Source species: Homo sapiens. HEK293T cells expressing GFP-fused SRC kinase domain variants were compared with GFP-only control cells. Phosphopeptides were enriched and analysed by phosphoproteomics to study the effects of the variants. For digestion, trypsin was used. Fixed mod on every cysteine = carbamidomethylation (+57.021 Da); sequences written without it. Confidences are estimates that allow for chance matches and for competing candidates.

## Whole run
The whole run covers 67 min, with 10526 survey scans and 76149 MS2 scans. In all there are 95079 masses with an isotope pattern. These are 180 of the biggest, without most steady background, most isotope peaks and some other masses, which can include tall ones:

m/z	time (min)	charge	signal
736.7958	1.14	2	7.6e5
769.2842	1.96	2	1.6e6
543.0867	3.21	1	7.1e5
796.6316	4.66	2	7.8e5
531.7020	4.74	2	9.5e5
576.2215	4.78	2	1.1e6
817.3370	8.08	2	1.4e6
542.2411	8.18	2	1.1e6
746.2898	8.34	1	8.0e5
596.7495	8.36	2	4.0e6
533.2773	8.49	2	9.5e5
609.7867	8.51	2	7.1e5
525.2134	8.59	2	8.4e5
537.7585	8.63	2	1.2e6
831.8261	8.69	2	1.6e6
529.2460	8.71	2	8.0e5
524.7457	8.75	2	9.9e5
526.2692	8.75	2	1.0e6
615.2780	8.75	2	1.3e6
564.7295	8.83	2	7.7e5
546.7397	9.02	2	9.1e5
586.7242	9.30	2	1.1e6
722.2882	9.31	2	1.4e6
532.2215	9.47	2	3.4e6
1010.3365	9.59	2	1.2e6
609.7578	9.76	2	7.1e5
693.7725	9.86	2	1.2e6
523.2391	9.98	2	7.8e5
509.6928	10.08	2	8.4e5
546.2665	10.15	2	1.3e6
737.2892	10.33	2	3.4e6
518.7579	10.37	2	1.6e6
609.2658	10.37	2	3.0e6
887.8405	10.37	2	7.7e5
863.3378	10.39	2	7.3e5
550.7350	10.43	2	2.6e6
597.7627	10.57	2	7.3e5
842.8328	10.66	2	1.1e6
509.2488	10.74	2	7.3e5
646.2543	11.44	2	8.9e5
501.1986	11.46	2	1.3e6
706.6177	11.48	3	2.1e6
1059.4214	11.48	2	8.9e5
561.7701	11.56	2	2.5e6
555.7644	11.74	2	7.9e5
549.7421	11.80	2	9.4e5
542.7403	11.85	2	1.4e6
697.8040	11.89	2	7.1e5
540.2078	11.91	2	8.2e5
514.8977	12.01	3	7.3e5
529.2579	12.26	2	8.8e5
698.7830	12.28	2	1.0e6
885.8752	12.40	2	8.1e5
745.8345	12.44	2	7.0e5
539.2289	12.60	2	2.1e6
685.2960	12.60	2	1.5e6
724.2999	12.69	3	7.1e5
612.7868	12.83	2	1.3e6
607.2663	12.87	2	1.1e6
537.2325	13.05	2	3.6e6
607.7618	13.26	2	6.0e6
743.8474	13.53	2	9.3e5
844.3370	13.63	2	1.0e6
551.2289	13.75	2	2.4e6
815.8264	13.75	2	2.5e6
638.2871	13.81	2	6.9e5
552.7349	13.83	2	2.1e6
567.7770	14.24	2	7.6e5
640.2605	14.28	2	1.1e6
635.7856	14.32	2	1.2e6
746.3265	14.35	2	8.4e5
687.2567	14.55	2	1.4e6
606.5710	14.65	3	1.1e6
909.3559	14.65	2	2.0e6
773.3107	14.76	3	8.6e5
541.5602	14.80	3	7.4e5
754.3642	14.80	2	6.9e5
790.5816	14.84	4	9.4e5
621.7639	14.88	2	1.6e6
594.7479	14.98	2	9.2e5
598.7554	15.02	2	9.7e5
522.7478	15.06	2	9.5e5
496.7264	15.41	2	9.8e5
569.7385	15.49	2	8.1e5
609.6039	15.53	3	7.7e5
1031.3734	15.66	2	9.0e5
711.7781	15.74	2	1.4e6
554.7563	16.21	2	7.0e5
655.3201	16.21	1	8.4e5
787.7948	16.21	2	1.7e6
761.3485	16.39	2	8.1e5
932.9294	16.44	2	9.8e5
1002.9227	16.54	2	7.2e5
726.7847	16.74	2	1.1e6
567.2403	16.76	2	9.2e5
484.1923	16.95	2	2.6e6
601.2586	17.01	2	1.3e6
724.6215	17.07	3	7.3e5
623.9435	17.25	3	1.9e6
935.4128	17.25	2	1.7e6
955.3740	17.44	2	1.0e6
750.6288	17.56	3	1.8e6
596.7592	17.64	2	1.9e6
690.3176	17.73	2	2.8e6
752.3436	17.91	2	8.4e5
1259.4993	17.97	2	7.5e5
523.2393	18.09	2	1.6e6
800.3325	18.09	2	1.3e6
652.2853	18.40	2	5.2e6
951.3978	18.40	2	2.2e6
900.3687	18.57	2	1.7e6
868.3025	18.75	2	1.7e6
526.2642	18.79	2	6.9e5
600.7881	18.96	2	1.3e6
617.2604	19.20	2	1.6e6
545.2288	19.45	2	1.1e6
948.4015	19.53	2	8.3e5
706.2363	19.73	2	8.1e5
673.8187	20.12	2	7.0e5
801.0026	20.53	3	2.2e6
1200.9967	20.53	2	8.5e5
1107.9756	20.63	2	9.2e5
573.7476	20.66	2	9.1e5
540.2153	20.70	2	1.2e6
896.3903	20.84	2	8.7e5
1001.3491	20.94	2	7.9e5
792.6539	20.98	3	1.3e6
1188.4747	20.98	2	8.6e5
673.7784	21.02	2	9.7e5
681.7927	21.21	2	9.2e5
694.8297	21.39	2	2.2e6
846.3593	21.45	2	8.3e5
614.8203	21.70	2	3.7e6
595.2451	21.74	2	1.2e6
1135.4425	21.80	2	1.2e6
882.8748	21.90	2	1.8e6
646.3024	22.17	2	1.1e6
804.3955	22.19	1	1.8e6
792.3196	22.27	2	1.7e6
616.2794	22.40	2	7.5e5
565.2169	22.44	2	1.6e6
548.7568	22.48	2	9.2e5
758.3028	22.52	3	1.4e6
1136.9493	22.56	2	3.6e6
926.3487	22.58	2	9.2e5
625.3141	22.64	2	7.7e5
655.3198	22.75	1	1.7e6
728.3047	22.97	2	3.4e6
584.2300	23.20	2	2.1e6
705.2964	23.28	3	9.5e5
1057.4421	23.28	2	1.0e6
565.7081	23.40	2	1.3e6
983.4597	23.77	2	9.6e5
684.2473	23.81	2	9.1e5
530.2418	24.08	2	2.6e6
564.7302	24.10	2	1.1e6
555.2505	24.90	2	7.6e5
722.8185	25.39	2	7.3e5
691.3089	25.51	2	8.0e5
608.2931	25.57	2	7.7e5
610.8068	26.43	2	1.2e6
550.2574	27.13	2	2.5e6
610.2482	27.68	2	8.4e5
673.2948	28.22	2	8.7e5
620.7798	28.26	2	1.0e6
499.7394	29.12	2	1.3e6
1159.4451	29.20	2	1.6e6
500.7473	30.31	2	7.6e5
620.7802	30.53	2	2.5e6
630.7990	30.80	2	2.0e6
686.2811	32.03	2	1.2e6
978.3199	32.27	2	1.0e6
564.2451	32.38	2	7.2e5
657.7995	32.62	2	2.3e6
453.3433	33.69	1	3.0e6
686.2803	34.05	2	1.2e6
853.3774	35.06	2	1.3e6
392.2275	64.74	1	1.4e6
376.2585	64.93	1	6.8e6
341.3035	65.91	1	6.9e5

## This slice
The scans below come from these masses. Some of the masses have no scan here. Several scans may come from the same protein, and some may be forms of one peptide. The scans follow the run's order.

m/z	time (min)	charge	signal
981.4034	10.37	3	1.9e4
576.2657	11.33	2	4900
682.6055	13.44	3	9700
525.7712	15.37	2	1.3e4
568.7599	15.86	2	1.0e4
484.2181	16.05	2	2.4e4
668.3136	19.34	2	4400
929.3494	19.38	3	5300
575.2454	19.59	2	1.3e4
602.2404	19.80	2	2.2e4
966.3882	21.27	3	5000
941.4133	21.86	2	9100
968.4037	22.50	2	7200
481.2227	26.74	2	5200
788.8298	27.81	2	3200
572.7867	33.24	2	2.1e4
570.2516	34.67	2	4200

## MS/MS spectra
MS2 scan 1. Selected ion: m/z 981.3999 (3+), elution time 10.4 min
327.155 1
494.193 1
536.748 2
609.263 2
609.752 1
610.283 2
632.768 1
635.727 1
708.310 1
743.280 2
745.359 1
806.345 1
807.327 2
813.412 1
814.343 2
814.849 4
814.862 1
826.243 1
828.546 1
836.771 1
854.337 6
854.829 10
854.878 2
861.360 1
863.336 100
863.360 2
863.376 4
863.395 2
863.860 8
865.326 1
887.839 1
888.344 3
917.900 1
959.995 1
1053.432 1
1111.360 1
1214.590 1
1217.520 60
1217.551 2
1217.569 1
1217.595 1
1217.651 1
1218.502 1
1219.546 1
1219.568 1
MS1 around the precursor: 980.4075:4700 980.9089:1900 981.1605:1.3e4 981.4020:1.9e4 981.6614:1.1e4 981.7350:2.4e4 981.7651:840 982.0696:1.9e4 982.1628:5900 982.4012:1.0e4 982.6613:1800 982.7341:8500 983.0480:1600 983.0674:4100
Peptide candidates: no reliable match

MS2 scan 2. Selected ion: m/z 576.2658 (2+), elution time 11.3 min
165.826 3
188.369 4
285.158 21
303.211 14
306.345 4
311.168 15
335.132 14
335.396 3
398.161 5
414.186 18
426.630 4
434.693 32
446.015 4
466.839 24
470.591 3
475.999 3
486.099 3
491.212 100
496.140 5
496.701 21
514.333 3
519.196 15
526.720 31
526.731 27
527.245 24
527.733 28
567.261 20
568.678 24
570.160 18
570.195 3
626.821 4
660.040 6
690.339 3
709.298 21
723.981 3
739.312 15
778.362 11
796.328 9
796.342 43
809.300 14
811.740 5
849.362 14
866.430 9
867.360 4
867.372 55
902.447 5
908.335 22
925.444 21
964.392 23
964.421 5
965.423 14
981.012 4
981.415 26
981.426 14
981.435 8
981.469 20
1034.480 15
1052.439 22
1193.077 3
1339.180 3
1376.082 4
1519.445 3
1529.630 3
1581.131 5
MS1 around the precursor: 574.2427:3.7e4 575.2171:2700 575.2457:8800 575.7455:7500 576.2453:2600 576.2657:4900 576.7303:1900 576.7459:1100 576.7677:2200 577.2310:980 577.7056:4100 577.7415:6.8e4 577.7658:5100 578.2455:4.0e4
Peptide candidates:
#1 VANASYY[Phospho]RK (weak)
#2 VANASY[Phospho]YRK (weak)
Localization is not certain.
From: U2 snRNP-associated SURP motif-containing protein (U2SURP, O15042)
Peak annotations (best match):
ion	m/z
b3	285.158
y2	303.211
y7 2+	491.212
y8 2+	526.731
prec-H2O 2+	567.261
y4	709.298
y5	796.342
y6-H2O	849.362
y6	867.372
y7-NH3	964.392
y7	981.415
y8	1052.439

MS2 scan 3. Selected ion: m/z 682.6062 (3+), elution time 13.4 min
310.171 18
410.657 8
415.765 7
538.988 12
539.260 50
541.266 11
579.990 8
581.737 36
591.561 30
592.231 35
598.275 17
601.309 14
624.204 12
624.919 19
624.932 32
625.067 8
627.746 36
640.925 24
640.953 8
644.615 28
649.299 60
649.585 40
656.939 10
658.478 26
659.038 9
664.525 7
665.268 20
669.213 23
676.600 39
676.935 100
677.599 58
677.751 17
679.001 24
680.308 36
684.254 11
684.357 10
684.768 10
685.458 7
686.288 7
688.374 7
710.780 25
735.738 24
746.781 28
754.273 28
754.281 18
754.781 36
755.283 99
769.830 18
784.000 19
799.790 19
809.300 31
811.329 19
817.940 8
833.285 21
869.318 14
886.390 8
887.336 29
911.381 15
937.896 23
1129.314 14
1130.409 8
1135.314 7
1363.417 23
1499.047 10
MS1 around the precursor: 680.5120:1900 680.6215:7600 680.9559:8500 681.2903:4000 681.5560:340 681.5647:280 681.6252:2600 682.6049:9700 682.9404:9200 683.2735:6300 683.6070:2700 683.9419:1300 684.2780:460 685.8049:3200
Peptide candidates:
#1 SSVHQPGSHY[Phospho]CQGCAYK (strong)
From: Cysteine-rich PDZ-binding protein (CRIPT, Q9P021)
Peak annotations:
ion	m/z
y2	310.171
b5	539.260
y14 3+	591.561
y5	598.275
prec-H2O 3+	676.600
prec-NH3 3+	676.935
y12 2+	754.281
y13-H2O 2+	809.300
b14 2+	833.285
y7-NH3	869.318

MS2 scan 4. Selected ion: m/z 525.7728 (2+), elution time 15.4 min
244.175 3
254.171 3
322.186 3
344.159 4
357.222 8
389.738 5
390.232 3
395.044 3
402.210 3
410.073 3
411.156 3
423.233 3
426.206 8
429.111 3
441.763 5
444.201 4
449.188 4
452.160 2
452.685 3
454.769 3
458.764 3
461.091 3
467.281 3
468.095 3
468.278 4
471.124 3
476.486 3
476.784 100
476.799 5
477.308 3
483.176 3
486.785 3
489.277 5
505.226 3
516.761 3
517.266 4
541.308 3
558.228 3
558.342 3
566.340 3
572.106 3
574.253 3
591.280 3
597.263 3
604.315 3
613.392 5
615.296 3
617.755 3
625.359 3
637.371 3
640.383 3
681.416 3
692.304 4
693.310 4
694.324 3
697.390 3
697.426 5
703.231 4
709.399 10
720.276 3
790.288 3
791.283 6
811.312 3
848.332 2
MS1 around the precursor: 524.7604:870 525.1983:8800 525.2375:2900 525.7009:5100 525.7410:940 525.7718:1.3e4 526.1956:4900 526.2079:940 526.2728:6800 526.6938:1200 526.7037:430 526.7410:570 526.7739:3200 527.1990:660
Peptide candidates:
#1 TVRPSVS[Phospho]PK (very strong)
From: Fidgetin-like protein 1 (FIGNL1, Q6PIW4)
Peak annotations:
ion	m/z
b3	357.222
y3	411.156
b8-NH3 2+	444.201
prec-H3PO4 2+	476.784
prec-H2O 2+	516.761
prec-NH3 2+	517.266
b5	541.308
y5	597.263
b6	640.383
y6	694.324
b7-H3PO4	709.399

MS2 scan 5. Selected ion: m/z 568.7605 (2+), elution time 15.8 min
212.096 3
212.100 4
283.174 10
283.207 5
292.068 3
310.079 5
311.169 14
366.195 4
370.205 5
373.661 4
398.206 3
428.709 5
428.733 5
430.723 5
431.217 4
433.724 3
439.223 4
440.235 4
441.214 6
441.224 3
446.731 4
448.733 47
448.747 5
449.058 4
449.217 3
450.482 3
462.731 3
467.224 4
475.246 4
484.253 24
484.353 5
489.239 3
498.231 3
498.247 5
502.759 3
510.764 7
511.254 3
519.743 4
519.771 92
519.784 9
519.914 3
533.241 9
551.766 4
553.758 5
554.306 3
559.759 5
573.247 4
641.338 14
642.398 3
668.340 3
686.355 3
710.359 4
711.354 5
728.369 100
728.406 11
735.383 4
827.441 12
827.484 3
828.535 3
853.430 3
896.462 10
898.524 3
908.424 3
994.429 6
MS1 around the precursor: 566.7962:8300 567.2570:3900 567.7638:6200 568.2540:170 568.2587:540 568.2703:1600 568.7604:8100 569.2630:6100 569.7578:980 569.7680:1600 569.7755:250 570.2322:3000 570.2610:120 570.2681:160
Peptide candidates:
#1 AAS[Phospho]VSSLHER (very strong)
From: Kinesin-like protein KIF1A (KIF1A, Q12756)
Peak annotations:
ion	m/z
b3-H3PO4	212.100
b3-H2O	292.068
b3	310.079
b4-H3PO4	311.169
b5-H3PO4	398.206
y3	441.224
y8-H3PO4 2+	448.733
int SLHE	467.224
y9-H3PO4 2+	484.253
prec-H3PO4 2+	519.771
y9 2+	533.241
y4	554.306
prec-H2O 2+	559.759
y5	641.338
y6-H2O	710.359
y6-NH3	711.354
y6	728.369
b8-H3PO4	735.383
y7	827.441
y8-H3PO4	896.462
y8	994.429

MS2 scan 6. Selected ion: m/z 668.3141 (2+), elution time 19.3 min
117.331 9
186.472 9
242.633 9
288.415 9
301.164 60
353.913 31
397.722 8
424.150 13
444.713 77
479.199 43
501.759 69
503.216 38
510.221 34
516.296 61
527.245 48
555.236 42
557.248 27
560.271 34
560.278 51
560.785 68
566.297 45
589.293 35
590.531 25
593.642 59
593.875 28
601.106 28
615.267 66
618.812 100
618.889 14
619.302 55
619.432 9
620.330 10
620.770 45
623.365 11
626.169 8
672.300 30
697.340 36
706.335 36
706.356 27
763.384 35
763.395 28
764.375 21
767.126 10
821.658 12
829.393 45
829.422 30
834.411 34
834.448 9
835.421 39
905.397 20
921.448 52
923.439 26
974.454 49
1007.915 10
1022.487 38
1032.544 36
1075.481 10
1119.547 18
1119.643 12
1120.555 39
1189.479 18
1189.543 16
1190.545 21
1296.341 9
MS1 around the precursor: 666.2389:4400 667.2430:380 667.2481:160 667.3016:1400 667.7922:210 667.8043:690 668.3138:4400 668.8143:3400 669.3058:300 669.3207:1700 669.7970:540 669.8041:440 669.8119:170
Peptide candidates:
#1 DTPTSAGPNSFNK (very strong)
From: PEST proteolytic signal-containing nuclear protein (PCNP, Q8WW12)
Peak annotations:
ion	m/z
b6-H2O	555.236
y11 2+	560.278
y6	706.356
y7	763.384
y8	834.411
y9	921.448
y10	1022.487
b11	1075.481
y11	1119.547

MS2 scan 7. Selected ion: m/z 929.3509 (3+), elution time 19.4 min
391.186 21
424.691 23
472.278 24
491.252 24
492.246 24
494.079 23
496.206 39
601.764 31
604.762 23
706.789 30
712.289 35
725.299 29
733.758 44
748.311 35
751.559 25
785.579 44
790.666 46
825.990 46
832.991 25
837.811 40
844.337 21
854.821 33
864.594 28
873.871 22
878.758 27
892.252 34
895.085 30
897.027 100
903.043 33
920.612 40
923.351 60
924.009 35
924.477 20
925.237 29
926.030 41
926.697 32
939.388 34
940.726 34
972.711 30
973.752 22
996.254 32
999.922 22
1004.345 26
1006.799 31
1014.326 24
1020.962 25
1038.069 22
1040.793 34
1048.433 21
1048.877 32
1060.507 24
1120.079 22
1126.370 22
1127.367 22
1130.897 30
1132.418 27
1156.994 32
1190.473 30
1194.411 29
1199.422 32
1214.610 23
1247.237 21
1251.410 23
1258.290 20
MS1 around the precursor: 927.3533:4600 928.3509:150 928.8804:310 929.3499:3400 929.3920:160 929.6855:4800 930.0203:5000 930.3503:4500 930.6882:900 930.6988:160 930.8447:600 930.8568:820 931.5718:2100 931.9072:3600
Peptide candidates:
#1 SSDVHSSGSSDAHMDAS[Phospho]GPSDSDMPSR (weak)
#2 SSDVHSSGSS[Phospho]DAHMDASGPSDSDMPSR (very weak)
Localization is not certain.
From: U2 snRNP-associated SURP motif-containing protein (U2SURP, O15042), if the peptide is right
Peak annotations (best match):
ion	m/z
y9 2+	496.206
b9	844.337
prec-H2O 3+	923.351
y10	1048.433
y22 2+	1130.897
y23 2+	1199.422

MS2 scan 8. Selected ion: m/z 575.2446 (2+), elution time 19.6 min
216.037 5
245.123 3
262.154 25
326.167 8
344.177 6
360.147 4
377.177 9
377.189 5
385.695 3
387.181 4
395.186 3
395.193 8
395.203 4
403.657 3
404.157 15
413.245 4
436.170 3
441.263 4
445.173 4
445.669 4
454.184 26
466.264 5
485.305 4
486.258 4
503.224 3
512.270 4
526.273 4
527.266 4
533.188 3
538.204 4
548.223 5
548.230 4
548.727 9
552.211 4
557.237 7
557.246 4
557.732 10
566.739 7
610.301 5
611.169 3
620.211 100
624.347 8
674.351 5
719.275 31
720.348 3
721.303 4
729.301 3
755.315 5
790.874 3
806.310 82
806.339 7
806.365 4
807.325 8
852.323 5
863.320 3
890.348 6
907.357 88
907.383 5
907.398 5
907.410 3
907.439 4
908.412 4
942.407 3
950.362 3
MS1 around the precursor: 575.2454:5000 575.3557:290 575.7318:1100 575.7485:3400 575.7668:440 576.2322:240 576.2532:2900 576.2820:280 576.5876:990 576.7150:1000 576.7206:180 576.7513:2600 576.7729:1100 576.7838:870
Peptide candidates:
#1 ELTSVY[Phospho]DSR (very strong)
From: Sentrin-specific protease 1 (SENP1, Q9P0U3)
Peak annotations:
ion	m/z
y2-NH3	245.123
y2	262.154
b3-H2O	326.167
b3	344.177
y5 2+	360.147
y3	377.177
y6 2+	403.657
y7-H2O 2+	445.173
y7-NH3 2+	445.669
y7 2+	454.184
b5-H2O	512.270
prec-NH3 2+	566.739
y4	620.211
y5	719.275
b6-H2O	755.315
y6	806.310
y7	907.357

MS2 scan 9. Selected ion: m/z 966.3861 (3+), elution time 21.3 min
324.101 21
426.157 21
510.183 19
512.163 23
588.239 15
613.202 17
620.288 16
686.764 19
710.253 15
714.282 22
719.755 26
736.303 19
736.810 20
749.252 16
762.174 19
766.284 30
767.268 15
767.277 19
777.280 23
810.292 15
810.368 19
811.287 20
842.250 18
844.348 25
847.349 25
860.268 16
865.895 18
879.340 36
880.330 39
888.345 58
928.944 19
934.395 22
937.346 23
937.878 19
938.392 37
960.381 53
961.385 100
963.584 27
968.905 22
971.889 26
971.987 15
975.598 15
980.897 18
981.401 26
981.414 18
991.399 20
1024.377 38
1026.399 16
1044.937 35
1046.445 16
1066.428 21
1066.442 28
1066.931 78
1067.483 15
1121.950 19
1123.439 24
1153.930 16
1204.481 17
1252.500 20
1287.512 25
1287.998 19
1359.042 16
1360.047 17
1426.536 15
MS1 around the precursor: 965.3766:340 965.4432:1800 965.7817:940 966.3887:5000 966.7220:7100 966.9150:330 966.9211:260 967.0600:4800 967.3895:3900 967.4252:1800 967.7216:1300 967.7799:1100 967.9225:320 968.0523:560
Peptide candidates:
#1 YCADQQPENHEVDTSVSGAGCTTY[Phospho]K (strong)
From: RAB7A-interacting MON1-CCZ1 complex subunit 1 (RIMOC1, A6NDU8)
Peak annotations:
ion	m/z
b2	324.101
b11 2+	686.764
b12 2+	736.303
b12 2+ M+1	736.810
b6-NH3	749.252
b6	766.284
b14 2+	844.348
b15-NH3 2+	879.340
y7	880.330
y8	937.346
prec-H2O 3+	960.381
b17-H2O 2+	971.889
b17 2+	980.897
b17 2+ M+1	981.401
y9	1024.377
b19 2+	1044.937
y19 2+	1066.442
y20-NH3 2+	1121.950
y10	1123.439
y23 2+	1287.512
y24-NH3 2+	1359.042
y13	1426.536

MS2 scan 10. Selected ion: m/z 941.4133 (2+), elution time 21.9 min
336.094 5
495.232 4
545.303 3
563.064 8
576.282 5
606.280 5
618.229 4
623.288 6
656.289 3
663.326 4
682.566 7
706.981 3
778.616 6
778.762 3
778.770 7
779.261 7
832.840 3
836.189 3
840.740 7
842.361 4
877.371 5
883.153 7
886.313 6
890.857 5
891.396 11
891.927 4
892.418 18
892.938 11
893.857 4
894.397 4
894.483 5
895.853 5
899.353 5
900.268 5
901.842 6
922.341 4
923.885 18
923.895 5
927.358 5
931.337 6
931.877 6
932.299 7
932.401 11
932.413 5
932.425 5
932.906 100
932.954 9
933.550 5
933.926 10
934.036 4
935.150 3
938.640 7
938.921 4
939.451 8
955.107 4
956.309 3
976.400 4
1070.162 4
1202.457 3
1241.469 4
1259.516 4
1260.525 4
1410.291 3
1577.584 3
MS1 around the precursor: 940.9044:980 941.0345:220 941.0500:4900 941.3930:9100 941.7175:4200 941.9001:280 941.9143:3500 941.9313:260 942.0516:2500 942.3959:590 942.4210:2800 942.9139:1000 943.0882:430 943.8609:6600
Peptide candidates:
#1 QASHAQLGDAY[Phospho]DQEIR (strong)
From: Neurofilament medium polypeptide (NEFM, P07197)
Peak annotations:
ion	m/z
b5	495.232
y4	545.303
b6	623.288
y14-H2O 2+	832.840
y15 2+	877.371
b9-NH3	891.396
prec-H3PO4 2+	892.418
prec-H2O 2+	932.401
prec-NH3 2+	932.906
y10	1259.516
y10 M+1	1260.525
b14-NH3	1577.584

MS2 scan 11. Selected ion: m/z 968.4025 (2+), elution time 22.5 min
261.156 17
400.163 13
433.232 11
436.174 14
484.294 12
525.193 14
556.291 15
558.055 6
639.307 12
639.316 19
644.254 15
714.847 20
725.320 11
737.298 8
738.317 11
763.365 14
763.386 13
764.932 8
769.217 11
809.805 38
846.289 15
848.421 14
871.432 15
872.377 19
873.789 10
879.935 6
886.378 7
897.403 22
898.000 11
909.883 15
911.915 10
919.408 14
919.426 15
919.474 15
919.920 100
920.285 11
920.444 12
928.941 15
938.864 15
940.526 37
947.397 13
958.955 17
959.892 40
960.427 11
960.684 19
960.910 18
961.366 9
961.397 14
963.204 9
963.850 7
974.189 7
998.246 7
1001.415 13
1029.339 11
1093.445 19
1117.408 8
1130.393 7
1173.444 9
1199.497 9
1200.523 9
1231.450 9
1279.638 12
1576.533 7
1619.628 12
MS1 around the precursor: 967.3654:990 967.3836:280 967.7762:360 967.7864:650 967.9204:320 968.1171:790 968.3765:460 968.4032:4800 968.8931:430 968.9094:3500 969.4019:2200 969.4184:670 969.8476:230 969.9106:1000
Peptide candidates:
#1 NIGRDT[Phospho]PTS[Phospho]AGPNSFNK (weak)
#2 NIGRDT[Phospho]PT[Phospho]SAGPNSFNK (very weak)
#3 NIGRDT[Phospho]PTSAGPNS[Phospho]FNK (very weak)
Localization is not certain.
From: PEST proteolytic signal-containing nuclear protein (PCNP, Q8WW12)
Peak annotations (best match):
ion	m/z
y2	261.156
b5	556.291
b6-H3PO4	639.316
b6	737.298
y7	763.365
prec-H3PO4 2+	919.408
prec-NH3 2+	959.892
y9	1001.415
b10	1173.444
y11	1199.497

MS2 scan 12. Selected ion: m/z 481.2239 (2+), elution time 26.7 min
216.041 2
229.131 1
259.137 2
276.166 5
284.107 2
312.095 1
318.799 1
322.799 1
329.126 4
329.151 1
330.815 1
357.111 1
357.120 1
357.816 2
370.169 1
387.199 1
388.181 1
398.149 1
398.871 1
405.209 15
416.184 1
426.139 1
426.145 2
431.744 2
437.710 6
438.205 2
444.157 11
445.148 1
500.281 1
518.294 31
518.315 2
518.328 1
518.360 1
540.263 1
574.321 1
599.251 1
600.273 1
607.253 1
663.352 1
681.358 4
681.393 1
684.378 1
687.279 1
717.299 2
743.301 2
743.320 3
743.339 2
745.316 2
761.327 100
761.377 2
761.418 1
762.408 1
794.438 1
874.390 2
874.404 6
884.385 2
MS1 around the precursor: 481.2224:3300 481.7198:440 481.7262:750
Peptide candidates:
#1 SLY[Phospho]LETR (very strong)
From: Sentrin-specific protease 1 (SENP1, Q9P0U3)
Peak annotations:
ion	m/z
imm Y(ph)	216.041
y2-NH3	259.137
y2	276.166
int LY[Phospho]-CO	329.126
int LY[Phospho]	357.120
y3-H2O	387.199
y3-NH3	388.181
y3	405.209
b3-H2O	426.145
y6 2+	437.710
b3	444.157
y4-H2O	500.281
y4	518.294
int LY[Phospho]LE	599.251
y5-H2O	743.320
y5	761.327
y6	874.404

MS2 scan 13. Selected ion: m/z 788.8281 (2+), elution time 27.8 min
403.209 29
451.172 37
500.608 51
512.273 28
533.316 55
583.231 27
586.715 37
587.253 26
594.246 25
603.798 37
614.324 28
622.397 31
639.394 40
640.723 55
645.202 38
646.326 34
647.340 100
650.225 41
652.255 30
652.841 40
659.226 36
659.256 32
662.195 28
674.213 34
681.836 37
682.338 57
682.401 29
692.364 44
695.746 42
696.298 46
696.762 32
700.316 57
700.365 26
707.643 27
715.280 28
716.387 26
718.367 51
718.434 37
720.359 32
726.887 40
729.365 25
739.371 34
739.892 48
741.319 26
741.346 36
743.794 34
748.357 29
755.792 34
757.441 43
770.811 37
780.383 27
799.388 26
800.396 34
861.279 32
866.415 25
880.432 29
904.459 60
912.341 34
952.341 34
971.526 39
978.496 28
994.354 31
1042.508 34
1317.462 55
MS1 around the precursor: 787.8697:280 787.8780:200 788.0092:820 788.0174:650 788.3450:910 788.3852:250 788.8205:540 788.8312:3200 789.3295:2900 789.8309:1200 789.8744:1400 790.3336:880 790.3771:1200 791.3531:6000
Peptide candidates:
#1 YEY[Phospho]HWADGTNIK (moderate)
#2 Y[Phospho]EYHWADGTNIK (very weak)
Localization is not certain.
From: MOB kinase activator 1A (MOB1A, Q9H8S9) (or a close relative)
Peak annotations (best match):
ion	m/z
y6	647.340
b10-H2O 2+	650.225
b10 2+	659.226
y7-H2O	700.365
y7	718.367
y8	904.459
b10	1317.462

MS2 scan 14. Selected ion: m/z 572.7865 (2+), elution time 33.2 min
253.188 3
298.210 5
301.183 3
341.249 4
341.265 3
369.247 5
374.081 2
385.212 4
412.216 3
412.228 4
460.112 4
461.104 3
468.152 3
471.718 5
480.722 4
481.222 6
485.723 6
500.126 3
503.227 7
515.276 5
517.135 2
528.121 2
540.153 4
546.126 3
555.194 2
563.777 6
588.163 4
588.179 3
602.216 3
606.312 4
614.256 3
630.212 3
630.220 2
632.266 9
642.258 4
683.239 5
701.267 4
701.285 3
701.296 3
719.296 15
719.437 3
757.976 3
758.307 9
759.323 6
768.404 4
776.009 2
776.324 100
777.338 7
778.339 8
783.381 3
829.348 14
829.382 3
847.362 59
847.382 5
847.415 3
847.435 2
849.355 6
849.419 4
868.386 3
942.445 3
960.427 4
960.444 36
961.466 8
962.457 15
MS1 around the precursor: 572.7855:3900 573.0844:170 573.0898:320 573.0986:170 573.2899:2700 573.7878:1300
Peptide candidates:
#1 LALASLGY[Phospho]EK (strong)
From: Programmed cell death 6-interacting protein (PDCD6IP, Q8WUM4)
Peak annotations:
ion	m/z
b3	298.210
b4	369.247
y8-H2O 2+	471.718
y8 2+	480.722
prec-H2O 2+	563.777
y6-H2O	758.307
y6	776.324
y7-H2O	829.348
y7	847.362
y8-H2O	942.445
y8	960.444

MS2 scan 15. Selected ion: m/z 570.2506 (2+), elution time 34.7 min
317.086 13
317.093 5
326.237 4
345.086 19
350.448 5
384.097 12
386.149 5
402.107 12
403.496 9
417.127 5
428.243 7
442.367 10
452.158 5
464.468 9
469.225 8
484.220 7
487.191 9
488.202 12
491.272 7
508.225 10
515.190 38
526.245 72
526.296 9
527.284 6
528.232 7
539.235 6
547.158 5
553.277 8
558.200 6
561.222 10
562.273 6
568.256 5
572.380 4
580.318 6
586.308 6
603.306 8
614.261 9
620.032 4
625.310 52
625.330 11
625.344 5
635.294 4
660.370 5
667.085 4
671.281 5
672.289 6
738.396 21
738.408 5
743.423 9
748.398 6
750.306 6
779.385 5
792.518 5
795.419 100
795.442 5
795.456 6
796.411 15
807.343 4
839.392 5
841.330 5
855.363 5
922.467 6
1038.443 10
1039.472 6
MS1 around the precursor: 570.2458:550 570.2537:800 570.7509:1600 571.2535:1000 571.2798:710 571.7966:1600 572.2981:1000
Peptide candidates:
#1 TY[Phospho]GLVGYMR (very strong)
From: NEDD8-activating enzyme E1 regulatory subunit (NAE1, Q13564)
Peak annotations:
ion	m/z
a2	317.086
b2	345.086
b3-H2O	384.097
b3	402.107
y3	469.225
b4	515.190
y4	526.245
b5	614.261
y5	625.310
b6	671.281
y6	738.396
y7	795.419
y8	1038.443

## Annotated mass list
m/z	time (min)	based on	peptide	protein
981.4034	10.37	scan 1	unassigned	-
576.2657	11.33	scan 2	VANASYY[Phospho]RK (site uncertain)	U2SURP
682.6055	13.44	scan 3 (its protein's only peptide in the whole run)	SSVHQPGSHY[Phospho]CQGCAYK	CRIPT (rests on one peptide)
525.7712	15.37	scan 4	TVRPSVS[Phospho]PK	FIGNL1
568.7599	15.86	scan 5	AAS[Phospho]VSSLHER	KIF1A
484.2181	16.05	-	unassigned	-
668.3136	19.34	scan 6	DTPTSAGPNSFNK	PCNP
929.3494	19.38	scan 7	SSDVHSSGSSDAHMDAS[Phospho]GPSDSDMPSR (only a guess)	U2SURP, if the peptide is right
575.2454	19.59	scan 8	ELTSVY[Phospho]DSR	SENP1
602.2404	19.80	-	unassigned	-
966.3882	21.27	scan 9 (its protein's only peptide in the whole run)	YCADQQPENHEVDTSVSGAGCTTY[Phospho]K	RIMOC1 (rests on one peptide)
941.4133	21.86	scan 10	QASHAQLGDAY[Phospho]DQEIR	NEFM
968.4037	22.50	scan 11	NIGRDT[Phospho]PTS[Phospho]AGPNSFNK (site uncertain)	PCNP
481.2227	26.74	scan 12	SLY[Phospho]LETR	SENP1
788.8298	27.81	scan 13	YEY[Phospho]HWADGTNIK (site uncertain)	MOB1A (or a close relative)
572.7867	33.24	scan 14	LALASLGY[Phospho]EK	PDCD6IP
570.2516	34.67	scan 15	TY[Phospho]GLVGYMR	NAE1

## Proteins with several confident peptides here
- Scans 6 and 11: 2 peptides of PEST proteolytic signal-containing nuclear protein (PCNP, Q8WW12). These scans cover residues 134-150 of its 178 residues.
- Scans 8 and 12: 2 peptides of Sentrin-specific protease 1 (SENP1, Q9P0U3). These scans cover residues 117-123 and 344-352 of its 644 residues.